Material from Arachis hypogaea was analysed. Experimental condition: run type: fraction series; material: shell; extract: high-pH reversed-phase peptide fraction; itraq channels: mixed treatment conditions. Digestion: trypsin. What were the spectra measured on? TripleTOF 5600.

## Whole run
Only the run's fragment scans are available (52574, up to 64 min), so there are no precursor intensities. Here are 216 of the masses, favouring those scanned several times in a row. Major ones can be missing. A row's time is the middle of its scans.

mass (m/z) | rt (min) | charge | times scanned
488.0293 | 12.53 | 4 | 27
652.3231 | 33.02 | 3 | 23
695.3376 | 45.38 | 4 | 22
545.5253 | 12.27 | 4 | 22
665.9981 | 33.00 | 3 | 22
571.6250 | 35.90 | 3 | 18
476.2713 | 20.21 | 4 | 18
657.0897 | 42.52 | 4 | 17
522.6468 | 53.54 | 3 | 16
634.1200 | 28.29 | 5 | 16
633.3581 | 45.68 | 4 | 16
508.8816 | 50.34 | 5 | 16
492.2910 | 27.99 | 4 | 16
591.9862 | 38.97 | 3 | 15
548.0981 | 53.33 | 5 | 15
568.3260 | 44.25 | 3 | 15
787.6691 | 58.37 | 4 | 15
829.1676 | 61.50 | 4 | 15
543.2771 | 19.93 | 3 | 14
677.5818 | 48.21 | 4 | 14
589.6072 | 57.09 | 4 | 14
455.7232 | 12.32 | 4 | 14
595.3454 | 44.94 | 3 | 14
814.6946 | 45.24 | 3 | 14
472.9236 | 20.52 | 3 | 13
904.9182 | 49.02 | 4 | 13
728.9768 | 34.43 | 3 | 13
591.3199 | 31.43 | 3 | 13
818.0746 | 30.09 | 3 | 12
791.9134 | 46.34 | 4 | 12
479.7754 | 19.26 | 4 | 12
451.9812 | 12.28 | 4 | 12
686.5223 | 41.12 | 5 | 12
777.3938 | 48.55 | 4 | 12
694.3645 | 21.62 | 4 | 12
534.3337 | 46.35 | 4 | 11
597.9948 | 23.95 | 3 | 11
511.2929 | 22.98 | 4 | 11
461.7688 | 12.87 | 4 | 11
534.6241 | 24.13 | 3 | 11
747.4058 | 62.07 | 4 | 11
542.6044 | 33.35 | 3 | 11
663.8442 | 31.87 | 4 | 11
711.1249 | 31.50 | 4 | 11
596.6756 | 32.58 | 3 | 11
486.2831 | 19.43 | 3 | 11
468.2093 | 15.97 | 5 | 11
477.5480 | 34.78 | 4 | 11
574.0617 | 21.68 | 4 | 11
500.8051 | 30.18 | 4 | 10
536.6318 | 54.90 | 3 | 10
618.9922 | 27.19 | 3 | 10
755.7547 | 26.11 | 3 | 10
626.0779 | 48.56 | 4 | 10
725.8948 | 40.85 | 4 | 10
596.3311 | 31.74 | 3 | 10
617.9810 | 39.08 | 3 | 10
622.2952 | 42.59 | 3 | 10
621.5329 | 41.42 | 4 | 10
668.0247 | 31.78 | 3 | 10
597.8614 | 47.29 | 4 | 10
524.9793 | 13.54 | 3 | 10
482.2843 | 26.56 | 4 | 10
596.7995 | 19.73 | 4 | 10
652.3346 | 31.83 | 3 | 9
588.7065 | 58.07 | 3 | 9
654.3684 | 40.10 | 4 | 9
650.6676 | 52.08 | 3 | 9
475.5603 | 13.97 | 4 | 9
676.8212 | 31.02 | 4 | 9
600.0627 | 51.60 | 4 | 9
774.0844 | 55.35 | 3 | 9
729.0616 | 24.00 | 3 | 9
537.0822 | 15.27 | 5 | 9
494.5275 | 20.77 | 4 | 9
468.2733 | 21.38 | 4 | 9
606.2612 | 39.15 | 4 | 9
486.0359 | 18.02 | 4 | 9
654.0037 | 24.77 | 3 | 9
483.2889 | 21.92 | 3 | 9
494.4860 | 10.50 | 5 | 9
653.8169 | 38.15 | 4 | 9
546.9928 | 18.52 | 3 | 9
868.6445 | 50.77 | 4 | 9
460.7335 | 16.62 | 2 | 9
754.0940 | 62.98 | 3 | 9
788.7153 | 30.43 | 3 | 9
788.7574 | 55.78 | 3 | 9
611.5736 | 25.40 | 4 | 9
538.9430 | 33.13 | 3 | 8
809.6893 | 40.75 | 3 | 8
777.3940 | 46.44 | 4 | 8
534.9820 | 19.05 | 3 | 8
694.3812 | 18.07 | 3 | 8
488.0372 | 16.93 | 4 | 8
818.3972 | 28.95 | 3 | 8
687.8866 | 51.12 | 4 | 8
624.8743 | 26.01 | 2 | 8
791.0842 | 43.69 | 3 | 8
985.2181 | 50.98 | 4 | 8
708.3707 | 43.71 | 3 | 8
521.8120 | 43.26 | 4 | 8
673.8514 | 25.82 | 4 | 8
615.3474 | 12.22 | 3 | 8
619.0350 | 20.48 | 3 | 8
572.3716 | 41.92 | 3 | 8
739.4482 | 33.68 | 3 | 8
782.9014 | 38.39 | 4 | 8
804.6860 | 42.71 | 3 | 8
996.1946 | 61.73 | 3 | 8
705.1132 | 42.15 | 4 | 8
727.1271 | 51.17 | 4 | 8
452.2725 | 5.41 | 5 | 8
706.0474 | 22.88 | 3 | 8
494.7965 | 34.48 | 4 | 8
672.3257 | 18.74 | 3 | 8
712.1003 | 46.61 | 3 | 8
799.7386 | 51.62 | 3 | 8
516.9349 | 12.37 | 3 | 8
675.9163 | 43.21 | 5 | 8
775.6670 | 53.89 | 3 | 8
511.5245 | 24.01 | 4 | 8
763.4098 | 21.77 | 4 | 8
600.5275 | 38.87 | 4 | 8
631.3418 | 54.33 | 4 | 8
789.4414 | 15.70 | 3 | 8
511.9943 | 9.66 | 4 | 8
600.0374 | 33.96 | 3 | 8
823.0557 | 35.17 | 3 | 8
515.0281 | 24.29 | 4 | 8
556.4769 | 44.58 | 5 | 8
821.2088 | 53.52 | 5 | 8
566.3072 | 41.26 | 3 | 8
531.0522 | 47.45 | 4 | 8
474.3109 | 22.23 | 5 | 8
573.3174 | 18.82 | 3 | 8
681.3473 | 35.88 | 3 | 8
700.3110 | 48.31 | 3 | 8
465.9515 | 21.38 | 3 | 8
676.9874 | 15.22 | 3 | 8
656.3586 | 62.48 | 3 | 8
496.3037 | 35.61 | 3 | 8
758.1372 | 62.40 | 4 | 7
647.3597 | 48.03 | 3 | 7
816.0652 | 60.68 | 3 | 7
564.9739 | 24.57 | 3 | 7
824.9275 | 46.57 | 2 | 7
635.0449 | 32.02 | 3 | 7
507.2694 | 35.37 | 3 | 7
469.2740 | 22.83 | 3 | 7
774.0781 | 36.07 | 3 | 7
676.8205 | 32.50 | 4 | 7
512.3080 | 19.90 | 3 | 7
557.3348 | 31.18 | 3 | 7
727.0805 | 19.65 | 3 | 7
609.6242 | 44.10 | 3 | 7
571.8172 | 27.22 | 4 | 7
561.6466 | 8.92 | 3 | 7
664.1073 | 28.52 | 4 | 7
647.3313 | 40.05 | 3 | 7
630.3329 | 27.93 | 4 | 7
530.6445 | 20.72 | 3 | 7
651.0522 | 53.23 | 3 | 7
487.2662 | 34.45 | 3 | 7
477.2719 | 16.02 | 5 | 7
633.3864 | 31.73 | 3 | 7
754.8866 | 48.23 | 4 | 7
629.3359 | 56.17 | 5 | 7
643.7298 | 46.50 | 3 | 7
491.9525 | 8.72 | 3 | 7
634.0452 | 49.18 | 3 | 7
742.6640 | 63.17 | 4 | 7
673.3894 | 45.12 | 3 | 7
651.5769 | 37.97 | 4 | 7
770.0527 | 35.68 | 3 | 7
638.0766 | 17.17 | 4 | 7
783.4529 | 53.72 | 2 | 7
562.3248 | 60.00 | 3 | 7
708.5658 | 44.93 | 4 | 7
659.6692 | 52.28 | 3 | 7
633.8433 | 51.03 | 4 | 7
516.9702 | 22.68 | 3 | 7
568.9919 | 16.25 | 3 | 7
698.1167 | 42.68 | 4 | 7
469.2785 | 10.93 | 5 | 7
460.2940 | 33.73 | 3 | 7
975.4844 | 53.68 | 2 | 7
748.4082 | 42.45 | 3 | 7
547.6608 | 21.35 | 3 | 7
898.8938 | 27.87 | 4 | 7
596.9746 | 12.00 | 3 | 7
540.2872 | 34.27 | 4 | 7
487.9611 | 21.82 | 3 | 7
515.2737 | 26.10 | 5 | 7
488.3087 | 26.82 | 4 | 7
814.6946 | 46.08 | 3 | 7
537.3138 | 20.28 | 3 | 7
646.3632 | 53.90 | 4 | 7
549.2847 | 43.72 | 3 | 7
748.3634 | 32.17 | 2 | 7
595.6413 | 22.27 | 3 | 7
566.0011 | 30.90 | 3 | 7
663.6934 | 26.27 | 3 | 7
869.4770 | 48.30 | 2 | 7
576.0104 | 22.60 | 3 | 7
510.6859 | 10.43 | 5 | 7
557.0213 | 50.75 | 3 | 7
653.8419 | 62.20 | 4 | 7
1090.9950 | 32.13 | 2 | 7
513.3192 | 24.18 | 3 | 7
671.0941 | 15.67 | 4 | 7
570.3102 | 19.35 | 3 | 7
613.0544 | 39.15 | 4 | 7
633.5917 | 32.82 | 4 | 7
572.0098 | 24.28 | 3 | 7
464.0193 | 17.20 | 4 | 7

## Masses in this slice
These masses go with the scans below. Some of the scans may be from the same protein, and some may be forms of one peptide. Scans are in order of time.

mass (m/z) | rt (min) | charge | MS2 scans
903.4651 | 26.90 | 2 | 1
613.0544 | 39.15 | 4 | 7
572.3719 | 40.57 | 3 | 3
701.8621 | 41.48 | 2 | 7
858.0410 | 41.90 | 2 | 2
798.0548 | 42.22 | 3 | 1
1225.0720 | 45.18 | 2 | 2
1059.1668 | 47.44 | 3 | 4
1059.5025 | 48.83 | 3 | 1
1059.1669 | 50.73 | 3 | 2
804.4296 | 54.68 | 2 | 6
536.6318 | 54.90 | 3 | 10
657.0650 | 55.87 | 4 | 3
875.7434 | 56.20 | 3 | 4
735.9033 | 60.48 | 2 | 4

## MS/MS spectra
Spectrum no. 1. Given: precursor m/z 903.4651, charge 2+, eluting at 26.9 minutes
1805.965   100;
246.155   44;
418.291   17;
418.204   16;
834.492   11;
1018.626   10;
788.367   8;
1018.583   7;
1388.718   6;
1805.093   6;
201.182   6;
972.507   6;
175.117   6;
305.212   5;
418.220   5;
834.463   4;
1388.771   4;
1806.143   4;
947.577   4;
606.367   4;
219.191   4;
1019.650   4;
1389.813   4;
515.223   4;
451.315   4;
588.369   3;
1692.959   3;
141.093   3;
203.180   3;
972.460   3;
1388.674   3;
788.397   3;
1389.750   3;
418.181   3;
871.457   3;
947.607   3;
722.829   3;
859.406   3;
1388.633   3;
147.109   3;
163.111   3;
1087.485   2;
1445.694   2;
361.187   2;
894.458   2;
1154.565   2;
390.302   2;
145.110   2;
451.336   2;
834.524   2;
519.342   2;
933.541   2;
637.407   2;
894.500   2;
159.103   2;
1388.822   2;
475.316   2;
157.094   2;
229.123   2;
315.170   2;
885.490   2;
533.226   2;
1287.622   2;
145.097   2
Identified fragments:
precursor: 1805.965
y2: 246.155
b1: 418.291
y4: 418.204
b5: 834.492
b7: 1018.626
y8: 788.367
y1: 175.117
cleaved tag: 305.212
b11: 1388.771
b6: 947.577
b3: 606.367
b3-H2O: 588.369
y10: 972.460
y14: 1388.674
y9: 859.406
y11: 1087.485
y3: 361.187
precursor-H2O^2: 894.458
a1: 390.302
b2: 519.342
y5: 533.226
y13: 1287.622
Suggested sequence: [iTRAQ8plex]-LTSLDLAPASN[Deamidated]GN[Deamidated]AR
Confidence: almost certain
Also possible: none

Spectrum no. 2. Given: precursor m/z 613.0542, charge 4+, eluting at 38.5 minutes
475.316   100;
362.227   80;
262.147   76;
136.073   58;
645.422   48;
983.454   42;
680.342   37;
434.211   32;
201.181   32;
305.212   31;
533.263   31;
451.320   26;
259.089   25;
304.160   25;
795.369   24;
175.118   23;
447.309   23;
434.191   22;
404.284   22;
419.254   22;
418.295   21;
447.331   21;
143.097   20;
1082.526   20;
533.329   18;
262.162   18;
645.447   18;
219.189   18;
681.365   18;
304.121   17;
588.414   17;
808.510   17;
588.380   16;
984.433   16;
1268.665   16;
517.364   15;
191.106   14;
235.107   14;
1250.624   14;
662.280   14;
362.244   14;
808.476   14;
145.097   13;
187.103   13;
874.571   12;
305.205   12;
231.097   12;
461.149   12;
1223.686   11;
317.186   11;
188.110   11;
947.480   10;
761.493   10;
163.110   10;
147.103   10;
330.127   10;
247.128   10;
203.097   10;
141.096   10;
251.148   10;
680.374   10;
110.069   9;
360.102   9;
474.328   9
Identified fragments:
b2: 475.316
b1: 362.227
y2: 262.147
immonium Y: 136.073
b4: 645.422
y9: 983.454
y6: 680.342
cleaved tag: 305.212
y5: 533.263
y7: 795.369
y1: 175.118
a2: 447.331
y10: 1082.526
b9-H2O: 1250.624
b5: 808.476
TE internal: 231.097
TEDD internal: 461.149
DDV internal: 330.127
EDD internal: 360.102
Suggested sequence: [iTRAQ8plex]-GILGYTEDDVVSTDFVGDSR
Confidence: almost certain
Also possible: none

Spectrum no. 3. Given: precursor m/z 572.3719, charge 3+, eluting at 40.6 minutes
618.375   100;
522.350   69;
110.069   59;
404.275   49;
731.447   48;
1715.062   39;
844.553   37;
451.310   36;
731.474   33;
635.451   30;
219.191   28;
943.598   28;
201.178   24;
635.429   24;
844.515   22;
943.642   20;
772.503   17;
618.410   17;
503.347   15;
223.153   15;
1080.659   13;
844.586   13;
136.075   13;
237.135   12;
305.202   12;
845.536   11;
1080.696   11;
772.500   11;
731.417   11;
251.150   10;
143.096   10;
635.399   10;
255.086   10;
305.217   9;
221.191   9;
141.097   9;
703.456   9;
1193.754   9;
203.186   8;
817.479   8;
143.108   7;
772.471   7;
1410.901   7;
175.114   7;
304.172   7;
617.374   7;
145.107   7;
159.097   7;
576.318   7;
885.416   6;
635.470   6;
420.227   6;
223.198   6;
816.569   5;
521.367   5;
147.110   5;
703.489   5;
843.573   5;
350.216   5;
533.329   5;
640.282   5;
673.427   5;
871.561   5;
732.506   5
Identified fragments:
b3: 618.375
y2: 522.350
immonium H: 110.069
b1: 404.275
b5: 844.553
y1: 451.310
b4: 731.474
b6: 943.598
y3: 635.429
y3-NH3: 618.410
b2: 503.347
HI-CO internal: 223.153
b7: 1080.659
VH internal: 237.135
y7-NH3: 1080.696
y4: 772.500
HI internal: 251.150
a4: 703.456
b8: 1193.754
IVH internal: 350.216
y5: 871.561
Suggested sequence: [iTRAQ8plex]-VVDLIVHIAK[iTRAQ8plex]
Confidence: almost certain
Also possible: none

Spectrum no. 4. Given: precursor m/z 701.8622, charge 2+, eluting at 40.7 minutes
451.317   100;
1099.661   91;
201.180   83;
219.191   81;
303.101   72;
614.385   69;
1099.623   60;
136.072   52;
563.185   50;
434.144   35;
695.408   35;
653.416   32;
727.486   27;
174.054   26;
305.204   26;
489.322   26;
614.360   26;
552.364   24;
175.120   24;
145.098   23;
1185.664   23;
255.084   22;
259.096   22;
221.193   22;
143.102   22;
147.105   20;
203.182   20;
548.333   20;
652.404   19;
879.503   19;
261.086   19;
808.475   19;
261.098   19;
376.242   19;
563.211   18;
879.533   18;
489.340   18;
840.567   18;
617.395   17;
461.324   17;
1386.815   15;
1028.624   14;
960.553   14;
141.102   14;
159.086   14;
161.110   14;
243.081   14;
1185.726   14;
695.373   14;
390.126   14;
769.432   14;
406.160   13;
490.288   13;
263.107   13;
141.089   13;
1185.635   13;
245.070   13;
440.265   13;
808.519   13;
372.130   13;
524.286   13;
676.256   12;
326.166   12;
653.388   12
Identified fragments:
y1: 451.317
b2: 303.101
y2: 614.385
b4: 563.185
b3: 434.144
b5: 676.256
Suggested sequence: [Acetyl]-MEMELIYK[iTRAQ8plex]
Confidence: almost certain
Also possible: none

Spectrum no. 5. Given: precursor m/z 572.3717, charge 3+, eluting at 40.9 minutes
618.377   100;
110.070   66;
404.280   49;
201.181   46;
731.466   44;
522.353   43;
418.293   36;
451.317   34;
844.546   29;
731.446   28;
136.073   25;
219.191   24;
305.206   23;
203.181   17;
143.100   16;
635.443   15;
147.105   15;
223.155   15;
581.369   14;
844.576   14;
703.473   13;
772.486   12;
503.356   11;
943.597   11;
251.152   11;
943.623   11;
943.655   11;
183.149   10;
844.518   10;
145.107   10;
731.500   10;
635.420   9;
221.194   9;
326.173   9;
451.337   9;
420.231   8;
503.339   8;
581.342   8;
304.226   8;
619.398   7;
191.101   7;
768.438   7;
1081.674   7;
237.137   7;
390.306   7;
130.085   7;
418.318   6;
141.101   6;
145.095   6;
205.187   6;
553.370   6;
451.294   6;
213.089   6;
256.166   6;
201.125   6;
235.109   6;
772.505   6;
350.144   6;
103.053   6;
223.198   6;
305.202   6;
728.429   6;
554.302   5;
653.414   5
The same precursor as scan 3 and at about the same time. The peaks in common include scan 3's b2, b3, b4, b5, y1, y2, y3 and y4.
Identified fragments:
b3: 618.377
immonium H: 110.070
b1: 404.280
b4: 731.466
y2: 522.353
y1: 451.317
b5: 844.546
y3: 635.443
HI-CO internal: 223.155
a4: 703.473
b2: 503.356
HI internal: 251.152
b6: 943.623
VH internal: 237.137
y4: 772.505
Suggested sequence: [iTRAQ8plex]-VVDLIVHIAK[iTRAQ8plex]
Confidence: almost certain
Also possible: none

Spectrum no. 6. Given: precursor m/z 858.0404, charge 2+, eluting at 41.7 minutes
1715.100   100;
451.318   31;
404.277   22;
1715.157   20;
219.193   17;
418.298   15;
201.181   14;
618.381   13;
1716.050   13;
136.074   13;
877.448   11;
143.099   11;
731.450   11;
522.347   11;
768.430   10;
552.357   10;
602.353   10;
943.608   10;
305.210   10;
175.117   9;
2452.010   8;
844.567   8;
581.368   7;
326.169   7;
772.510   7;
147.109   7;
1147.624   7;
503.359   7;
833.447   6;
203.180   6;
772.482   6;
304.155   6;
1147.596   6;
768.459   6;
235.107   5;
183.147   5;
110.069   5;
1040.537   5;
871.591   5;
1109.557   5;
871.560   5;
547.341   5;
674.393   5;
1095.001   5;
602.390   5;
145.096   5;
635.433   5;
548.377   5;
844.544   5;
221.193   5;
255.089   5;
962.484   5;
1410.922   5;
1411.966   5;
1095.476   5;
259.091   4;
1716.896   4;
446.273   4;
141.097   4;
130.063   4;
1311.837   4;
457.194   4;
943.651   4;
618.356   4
The same neutral mass as scan 5, in a different charge state. Recurring here: that scan's b3, b4, b5, b6, y1, y2, y3 and y4.
Identified fragments:
precursor: 1715.100
y1: 451.318
b1: 404.277
b3: 618.381
b4: 731.450
y2: 522.347
b6: 943.608
cleaved tag: 305.210
y4: 772.510
b2: 503.359
immonium H: 110.069
y5: 871.560
y3: 635.433
b5: 844.544
y9: 1311.837
Suggested sequence: [iTRAQ8plex]-VVDLIVHIAK[iTRAQ8plex]
Confidence: almost certain
Also possible: none

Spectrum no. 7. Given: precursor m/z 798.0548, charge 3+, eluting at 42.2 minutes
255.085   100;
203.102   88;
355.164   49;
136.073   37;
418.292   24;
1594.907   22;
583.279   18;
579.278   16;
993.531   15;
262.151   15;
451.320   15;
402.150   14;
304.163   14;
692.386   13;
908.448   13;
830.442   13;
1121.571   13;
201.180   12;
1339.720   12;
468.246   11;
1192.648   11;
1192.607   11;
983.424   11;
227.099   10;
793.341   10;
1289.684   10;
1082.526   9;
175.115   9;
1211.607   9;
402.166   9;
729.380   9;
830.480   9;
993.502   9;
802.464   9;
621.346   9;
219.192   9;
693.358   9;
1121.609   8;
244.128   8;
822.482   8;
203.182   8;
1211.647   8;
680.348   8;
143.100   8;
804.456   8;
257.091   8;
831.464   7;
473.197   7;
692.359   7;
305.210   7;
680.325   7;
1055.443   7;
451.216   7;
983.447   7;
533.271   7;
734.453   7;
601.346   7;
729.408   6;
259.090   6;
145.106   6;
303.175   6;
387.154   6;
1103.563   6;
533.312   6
Relative to scan 2, the neutral mass is about 57.05 Da lighter. The peaks in common include that scan's y2, y5, y6, y9 and y10.
Identified fragments:
immonium Y: 136.073
b1: 418.292
y2: 262.151
y10: 1082.526
b8: 1211.607
y6: 680.348
y9: 983.447
y5: 533.271
Suggested sequence: [iTRAQ8plex]-ILGYTEDDVVSTDFVGDSR
Confidence: more likely than not
Also possible: none

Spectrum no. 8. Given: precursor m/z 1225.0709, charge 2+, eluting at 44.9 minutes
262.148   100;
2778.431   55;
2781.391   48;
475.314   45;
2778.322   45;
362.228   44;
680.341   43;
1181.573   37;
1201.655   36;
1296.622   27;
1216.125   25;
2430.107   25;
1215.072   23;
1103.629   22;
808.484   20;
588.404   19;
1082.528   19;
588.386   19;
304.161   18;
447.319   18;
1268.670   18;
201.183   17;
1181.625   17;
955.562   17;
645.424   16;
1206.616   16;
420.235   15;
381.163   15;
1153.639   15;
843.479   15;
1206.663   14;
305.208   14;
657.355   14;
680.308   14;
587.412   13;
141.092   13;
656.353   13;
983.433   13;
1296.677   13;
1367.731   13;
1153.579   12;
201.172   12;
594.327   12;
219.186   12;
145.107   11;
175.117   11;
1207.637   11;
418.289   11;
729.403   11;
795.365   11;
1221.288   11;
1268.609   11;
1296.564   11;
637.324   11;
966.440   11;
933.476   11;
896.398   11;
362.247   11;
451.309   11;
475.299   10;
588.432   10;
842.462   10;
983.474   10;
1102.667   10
Same neutral mass as scan 2, at another charge, but 6 min later. Recurring here: that scan's b4, b5, y1, y2, y6, y7, y9 and y10.
Identified fragments:
y2: 262.148
b2: 475.314
b1: 362.228
y6: 680.341
y11: 1181.573
y12: 1296.622
b5: 808.484
b3: 588.404
y10: 1082.528
a2: 447.319
b4: 645.424
y9: 983.433
b8: 1153.579
y1: 175.117
y7: 795.365
b9: 1268.609
y8: 896.398
Suggested sequence: [iTRAQ8plex]-GILGYTEDDVVSTDFVGDSR
Confidence: almost certain
Also possible: none

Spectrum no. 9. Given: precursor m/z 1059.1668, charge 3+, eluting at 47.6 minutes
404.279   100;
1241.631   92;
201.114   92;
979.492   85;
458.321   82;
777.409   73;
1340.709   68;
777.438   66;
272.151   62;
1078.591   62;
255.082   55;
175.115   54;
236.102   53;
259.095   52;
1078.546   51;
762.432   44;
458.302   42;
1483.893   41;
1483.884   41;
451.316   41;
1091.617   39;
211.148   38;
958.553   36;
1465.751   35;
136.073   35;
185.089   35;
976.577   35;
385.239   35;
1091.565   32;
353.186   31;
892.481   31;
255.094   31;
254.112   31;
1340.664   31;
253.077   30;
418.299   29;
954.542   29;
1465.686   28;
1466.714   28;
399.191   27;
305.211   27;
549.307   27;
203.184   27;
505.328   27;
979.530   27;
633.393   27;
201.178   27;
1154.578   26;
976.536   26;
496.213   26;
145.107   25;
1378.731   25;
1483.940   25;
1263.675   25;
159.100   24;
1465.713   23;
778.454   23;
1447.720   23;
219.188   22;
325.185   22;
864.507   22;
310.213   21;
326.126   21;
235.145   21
Identified fragments:
b1: 404.279
y11: 1241.631
y9: 979.492
y7: 777.438
y10: 1078.546
b4: 762.432
y4: 458.302
b6-H2O: 958.553
immonium Y: 136.073
b6: 976.577
y12: 1340.664
b11: 1465.686
cleaved tag: 305.211
b2: 505.328
b3: 633.393
Suggested sequence: [iTRAQ8plex]-VTQETLDGDDSPSSVVYVSDGFDAVLR
Confidence: highly likely
Also possible: none

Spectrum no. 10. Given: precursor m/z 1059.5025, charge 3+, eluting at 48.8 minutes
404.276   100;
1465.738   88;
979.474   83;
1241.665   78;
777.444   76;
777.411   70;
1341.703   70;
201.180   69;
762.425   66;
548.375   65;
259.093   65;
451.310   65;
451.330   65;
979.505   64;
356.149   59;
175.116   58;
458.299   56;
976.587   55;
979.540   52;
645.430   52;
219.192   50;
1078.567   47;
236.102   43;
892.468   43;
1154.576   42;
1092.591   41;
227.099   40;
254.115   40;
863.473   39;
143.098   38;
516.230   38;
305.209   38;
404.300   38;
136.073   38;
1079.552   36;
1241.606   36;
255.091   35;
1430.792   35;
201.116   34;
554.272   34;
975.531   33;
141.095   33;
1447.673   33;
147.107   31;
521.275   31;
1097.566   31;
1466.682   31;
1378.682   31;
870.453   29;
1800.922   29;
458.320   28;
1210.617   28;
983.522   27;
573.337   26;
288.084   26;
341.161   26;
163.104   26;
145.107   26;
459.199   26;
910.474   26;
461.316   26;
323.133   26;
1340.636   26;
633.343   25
Identified fragments:
b1: 404.276
y9: 979.474
y7: 777.411
b4: 762.425
y1: 175.116
y4: 458.299
y10: 1078.567
y8: 892.468
b5: 863.473
cleaved tag: 305.209
immonium Y: 136.073
y11: 1241.606
b11-H2O: 1447.673
b10: 1378.682
y5: 573.337
Suggested sequence: [iTRAQ8plex]-VTQETLDGDDSPSSVVYVSDGFDAVLR with an M+1 precursor
Confidence: highly likely
Also possible: none

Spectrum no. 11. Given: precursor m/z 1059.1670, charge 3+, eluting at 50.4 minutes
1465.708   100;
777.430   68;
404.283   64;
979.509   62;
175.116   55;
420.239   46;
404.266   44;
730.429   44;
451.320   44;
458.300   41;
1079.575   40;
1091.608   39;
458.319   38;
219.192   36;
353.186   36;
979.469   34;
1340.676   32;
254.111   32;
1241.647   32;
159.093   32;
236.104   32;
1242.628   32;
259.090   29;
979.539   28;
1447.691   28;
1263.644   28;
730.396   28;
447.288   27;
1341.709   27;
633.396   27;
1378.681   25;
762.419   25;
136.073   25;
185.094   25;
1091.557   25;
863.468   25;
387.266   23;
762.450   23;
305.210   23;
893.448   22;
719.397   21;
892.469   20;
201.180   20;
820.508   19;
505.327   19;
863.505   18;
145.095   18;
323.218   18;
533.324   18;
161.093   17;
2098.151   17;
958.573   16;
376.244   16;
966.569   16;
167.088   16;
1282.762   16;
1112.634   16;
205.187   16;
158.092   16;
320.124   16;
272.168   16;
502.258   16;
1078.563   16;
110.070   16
Same precursor as scan 9, but 3 min later. The peaks in common include scan 9's b3, b4, b11, y4, y7, y10, y11 and y12.
Identified fragments:
b11: 1465.708
y7: 777.430
b1: 404.283
y1: 175.116
y4: 458.300
b7: 1091.608
y9: 979.469
y12: 1340.676
y11: 1241.647
b11-H2O: 1447.691
b9: 1263.644
b3: 633.396
b10: 1378.681
b4: 762.419
immonium Y: 136.073
b5: 863.468
y3: 387.266
y8: 892.469
b2: 505.327
b6-H2O: 958.573
y1-NH3: 158.092
DGF internal: 320.124
y10: 1078.563
Suggested sequence: [iTRAQ8plex]-VTQETLDGDDSPSSVVYVSDGFDAVLR
Confidence: almost certain
Also possible: none

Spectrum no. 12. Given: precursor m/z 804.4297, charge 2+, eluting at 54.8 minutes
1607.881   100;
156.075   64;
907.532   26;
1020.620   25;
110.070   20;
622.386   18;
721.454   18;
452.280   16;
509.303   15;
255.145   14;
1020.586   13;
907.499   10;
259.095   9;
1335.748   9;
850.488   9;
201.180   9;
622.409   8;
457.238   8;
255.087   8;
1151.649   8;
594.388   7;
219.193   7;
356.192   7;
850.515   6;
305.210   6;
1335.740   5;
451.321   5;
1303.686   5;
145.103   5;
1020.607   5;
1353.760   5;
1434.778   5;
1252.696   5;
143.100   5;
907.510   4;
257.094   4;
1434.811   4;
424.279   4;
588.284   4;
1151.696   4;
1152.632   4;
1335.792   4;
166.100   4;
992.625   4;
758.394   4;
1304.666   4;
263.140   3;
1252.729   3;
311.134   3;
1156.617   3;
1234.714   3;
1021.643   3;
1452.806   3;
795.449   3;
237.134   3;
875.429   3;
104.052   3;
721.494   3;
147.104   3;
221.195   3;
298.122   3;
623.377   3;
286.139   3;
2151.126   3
Identified fragments:
precursor: 1607.881
y1: 156.075
immonium H: 110.070
b3: 622.386
b4: 721.454
b1: 452.280
b2: 509.303
y2: 255.145
b5: 850.488
y4: 457.238
b8: 1151.649
a3: 594.388
y3: 356.192
cleaved tag: 305.210
b10-H2O: 1335.740
b7: 1020.607
b10: 1353.760
b9: 1252.696
b6: 907.510
b11-H2O: 1434.811
a1: 424.279
y5: 588.284
y7: 758.394
y11: 1156.617
b11: 1452.806
precursor-H2O^2: 795.449
y2-H2O: 237.134
immonium M: 104.052
VEG internal: 286.139
Suggested sequence: [iTRAQ8plex]-FGIVEGLMTTVH
Confidence: almost certain
Also possible: none

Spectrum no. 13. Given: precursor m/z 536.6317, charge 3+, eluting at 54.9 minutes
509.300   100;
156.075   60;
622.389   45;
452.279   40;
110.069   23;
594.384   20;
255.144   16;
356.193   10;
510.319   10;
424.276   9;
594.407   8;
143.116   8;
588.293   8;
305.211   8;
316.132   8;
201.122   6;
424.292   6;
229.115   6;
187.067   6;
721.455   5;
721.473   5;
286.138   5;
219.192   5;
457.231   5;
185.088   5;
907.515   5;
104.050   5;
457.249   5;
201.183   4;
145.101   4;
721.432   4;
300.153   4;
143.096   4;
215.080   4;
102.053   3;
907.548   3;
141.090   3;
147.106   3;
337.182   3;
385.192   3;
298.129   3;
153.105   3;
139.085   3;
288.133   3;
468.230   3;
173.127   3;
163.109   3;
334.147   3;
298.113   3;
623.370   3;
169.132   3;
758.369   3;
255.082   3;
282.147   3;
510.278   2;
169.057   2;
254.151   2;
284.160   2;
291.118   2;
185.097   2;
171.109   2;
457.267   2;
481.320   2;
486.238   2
The same neutral mass as scan 12, in a different charge state and at about the same time. Shared peaks include scan 12's b1, b2, b3, b4, b6, y1, y2 and y3.
Identified fragments:
b2: 509.300
y1: 156.075
b3: 622.389
b1: 452.279
immonium H: 110.069
a3: 594.384
y2: 255.144
y3: 356.193
cleaved tag: 305.211
TV internal: 201.122
a1: 424.292
VE internal: 229.115
b4: 721.455
VEG internal: 286.138
b6: 907.515
immonium M: 104.050
EGL internal: 300.153
TV-CO internal: 173.127
EGL-H2O internal: 282.147
Suggested sequence: [iTRAQ8plex]-FGIVEGLMTTVH
Confidence: almost certain
Also possible: none

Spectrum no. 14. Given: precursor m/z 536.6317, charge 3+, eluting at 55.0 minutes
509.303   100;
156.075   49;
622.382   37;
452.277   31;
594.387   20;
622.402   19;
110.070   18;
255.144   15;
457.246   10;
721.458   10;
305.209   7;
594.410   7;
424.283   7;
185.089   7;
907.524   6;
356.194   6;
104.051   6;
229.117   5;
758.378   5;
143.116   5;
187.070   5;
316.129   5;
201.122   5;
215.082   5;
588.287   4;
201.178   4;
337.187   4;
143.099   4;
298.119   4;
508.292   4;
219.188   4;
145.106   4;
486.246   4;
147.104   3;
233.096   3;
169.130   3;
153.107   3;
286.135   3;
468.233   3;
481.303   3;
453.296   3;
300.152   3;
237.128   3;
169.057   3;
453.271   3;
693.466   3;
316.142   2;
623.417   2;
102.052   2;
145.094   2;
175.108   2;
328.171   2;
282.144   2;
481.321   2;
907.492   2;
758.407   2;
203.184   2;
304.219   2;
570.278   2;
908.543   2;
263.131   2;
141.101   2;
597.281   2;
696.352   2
Same precursor as scan 13 and at about the same time. Recurring here: scan 13's b1, b2, b3, b4, b6, y1, y2 and y3.
Identified fragments:
b2: 509.303
y1: 156.075
b3: 622.382
b1: 452.277
a3: 594.387
immonium H: 110.070
y2: 255.144
y4: 457.246
b4: 721.458
a1: 424.283
b6: 907.524
y3: 356.194
immonium M: 104.051
VE internal: 229.117
y7: 758.378
EG internal: 187.070
TV internal: 201.122
y5: 588.287
MT internal: 233.096
a2: 481.303
a4: 693.466
y5-H2O: 570.278
Suggested sequence: [iTRAQ8plex]-FGIVEGLMTTVH
Confidence: almost certain
Also possible: none

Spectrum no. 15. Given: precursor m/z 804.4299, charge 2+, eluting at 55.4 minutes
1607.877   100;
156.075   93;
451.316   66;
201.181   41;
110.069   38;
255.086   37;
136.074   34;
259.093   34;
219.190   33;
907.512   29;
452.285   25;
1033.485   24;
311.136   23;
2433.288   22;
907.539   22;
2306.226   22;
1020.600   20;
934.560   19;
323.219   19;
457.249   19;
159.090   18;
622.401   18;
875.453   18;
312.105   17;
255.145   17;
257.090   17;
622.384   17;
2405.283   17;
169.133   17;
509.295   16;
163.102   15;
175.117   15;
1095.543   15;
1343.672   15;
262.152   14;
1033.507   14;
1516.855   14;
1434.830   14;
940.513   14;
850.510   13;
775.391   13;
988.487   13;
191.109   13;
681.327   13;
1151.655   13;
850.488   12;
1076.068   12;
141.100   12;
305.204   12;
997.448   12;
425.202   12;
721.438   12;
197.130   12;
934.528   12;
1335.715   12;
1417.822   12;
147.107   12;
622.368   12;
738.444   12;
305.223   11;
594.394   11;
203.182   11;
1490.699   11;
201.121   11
Same precursor as scan 12. Recurring here: that scan's b3, b5, b6, b7, b8, y1, y2 and y4.
Identified fragments:
precursor: 1607.877
y1: 156.075
immonium H: 110.069
b6: 907.512
b1: 452.285
b7: 1020.600
y4: 457.249
y2: 255.145
b3: 622.384
b2: 509.295
b8: 1151.655
b5: 850.488
b10-H2O: 1335.715
a3: 594.394
Suggested sequence: [iTRAQ8plex]-FGIVEGLMTTVH
Confidence: almost certain
Also possible: none

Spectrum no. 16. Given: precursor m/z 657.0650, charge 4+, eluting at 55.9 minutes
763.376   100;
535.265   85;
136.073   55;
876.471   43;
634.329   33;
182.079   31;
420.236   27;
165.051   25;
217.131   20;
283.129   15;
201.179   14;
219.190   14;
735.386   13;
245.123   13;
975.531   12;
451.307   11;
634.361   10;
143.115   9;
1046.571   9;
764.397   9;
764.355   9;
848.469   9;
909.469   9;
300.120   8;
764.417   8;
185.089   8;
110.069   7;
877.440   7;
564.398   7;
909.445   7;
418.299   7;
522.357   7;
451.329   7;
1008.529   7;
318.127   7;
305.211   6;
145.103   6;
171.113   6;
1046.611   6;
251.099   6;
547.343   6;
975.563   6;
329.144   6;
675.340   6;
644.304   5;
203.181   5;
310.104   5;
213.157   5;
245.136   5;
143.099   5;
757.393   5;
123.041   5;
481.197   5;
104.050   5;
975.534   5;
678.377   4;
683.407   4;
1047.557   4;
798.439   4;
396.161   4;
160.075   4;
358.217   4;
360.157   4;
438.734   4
Identified fragments:
b4: 763.376
b2: 535.265
b5: 876.471
b3: 634.329
y1: 182.079
b1: 420.236
y2: 283.129
a4: 735.386
b6: 975.531
b7: 1046.571
a5: 848.469
TTD-H2O internal: 300.120
TTD internal: 318.127
cleaved tag: 305.211
VA internal: 171.113
VND internal: 329.144
immonium M: 104.050
y3-H2O: 396.161
DPF internal: 360.157
Suggested sequence: [iTRAQ8plex]-DDVELVAVNDPFITTDYMTY
Confidence: highly likely
Also possible: none

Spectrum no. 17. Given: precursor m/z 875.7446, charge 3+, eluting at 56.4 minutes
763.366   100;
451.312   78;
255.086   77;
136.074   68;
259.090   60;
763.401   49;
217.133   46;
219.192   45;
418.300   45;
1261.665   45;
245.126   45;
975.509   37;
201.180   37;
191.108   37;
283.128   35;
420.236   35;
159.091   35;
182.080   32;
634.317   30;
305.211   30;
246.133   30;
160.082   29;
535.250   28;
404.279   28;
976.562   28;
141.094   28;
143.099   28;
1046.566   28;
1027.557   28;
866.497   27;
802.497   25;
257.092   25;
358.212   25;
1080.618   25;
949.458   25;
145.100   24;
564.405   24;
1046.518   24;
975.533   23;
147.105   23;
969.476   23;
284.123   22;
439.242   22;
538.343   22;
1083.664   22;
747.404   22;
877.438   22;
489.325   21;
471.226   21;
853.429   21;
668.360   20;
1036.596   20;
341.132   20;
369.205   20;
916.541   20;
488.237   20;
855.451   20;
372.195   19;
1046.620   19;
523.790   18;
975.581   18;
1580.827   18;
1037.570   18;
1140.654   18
The same neutral mass as scan 16, in a different charge state. Shared peaks include that scan's b1, b4, b6, b7, y1 and y2.
Identified fragments:
b4: 763.366
immonium Y: 136.074
y2: 283.128
b1: 420.236
y1: 182.080
cleaved tag: 305.211
b7: 1046.566
b6: 975.533
Suggested sequence: [iTRAQ8plex]-DDVELVAVNDPFITTDYMTY
Confidence: more likely than not
Also possible: none

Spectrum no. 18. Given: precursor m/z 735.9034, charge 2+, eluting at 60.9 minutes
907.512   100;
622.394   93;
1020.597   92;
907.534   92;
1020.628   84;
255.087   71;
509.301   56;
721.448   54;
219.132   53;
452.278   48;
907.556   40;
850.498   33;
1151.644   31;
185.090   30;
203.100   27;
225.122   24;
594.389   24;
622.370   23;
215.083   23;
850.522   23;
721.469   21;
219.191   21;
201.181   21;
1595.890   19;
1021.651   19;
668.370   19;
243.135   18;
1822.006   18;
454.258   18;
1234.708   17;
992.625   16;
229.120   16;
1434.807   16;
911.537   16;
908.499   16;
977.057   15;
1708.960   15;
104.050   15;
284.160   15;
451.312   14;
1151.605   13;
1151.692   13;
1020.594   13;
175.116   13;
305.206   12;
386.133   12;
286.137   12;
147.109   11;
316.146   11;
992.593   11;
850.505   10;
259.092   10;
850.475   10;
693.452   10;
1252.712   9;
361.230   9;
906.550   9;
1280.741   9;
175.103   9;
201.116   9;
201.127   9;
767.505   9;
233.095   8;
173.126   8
Compared with scan 12, this peptide measures about 137.05 Da lighter. The peaks in common include scan 12's b2, b3, b4, b5, b6, b7, b8 and b9. Moved by the same mass: that scan's y3 to 219.132 (y2 here).
Identified fragments:
b6: 907.512
b3: 622.394
b7: 1020.597
b2: 509.301
b4: 721.448
y2: 219.132
b1: 452.278
b5: 850.498
b8: 1151.644
a3: 594.389
VEG internal: 286.137
b9: 1252.712
y2-H2O: 201.127
Suggested sequence: [iTRAQ8plex]-FGIVEGLMTTV
Confidence: almost certain
Also possible: none

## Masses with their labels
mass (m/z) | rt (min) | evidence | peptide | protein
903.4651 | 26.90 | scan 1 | [iTRAQ8plex]-LTSLDLAPASN[Deamidated]GN[Deamidated]AR | a variant or close relative of Probable glucan 1,3-alpha-glucosidase (A0A444XX03)
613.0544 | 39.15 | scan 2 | [iTRAQ8plex]-GILGYTEDDVVSTDFVGDSR | Glyceraldehyde-3-phosphate dehydrogenase (A0A444XWG6)
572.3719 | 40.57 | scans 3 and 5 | [iTRAQ8plex]-VVDLIVHIAK[iTRAQ8plex] | a variant or close relative of Glyceraldehyde-3-phosphate dehydrogenase (A0A444XWG6)
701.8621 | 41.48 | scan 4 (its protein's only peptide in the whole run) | [Acetyl]-MEMELIYK[iTRAQ8plex] | BAHD acyltransferase (A0A444ZS56) (rests on one peptide)
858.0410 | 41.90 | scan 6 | [iTRAQ8plex]-VVDLIVHIAK[iTRAQ8plex] | a variant or close relative of Glyceraldehyde-3-phosphate dehydrogenase (A0A444XWG6)
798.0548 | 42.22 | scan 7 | [iTRAQ8plex]-ILGYTEDDVVSTDFVGDSR (uncertain) | Glyceraldehyde-3-phosphate dehydrogenase (A0A444XWG6), if the peptide is right
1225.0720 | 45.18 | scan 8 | [iTRAQ8plex]-GILGYTEDDVVSTDFVGDSR | Glyceraldehyde-3-phosphate dehydrogenase (A0A444XWG6)
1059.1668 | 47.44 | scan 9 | [iTRAQ8plex]-VTQETLDGDDSPSSVVYVSDGFDAVLR | Probable glucan 1,3-alpha-glucosidase (A0A444XX03)
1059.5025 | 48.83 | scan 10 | [iTRAQ8plex]-VTQETLDGDDSPSSVVYVSDGFDAVLR with an M+1 precursor | Probable glucan 1,3-alpha-glucosidase (A0A444XX03)
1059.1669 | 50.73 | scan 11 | [iTRAQ8plex]-VTQETLDGDDSPSSVVYVSDGFDAVLR | Probable glucan 1,3-alpha-glucosidase (A0A444XX03)
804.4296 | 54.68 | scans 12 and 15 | [iTRAQ8plex]-FGIVEGLMTTVH | Glyceraldehyde-3-phosphate dehydrogenase (A0A444XWG6)
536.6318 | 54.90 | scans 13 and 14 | [iTRAQ8plex]-FGIVEGLMTTVH | Glyceraldehyde-3-phosphate dehydrogenase (A0A444XWG6)
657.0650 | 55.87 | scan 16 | [iTRAQ8plex]-DDVELVAVNDPFITTDYMTY | Glyceraldehyde-3-phosphate dehydrogenase (A0A444XWG6)
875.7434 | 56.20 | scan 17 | [iTRAQ8plex]-DDVELVAVNDPFITTDYMTY (uncertain) | Glyceraldehyde-3-phosphate dehydrogenase (A0A444XWG6), if the peptide is right
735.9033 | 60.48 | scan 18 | [iTRAQ8plex]-FGIVEGLMTTV | Glyceraldehyde-3-phosphate dehydrogenase (A0A444XWG6)

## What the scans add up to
- Scans 1, 9, 10 and 11: 2 peptides of Probable glucan 1,3-alpha-glucosidase (Ahy_B08g089200, A0A444XX03) or of its close relatives.
- Scans 2, 3, 5, 6, 8, 12, 13, 14, 15, 16 and 18: 5 peptides of Glyceraldehyde-3-phosphate dehydrogenase (Ahy_B08g088981, A0A444XWG6) or of its close relatives. Scans 7 and 17 may belong here too.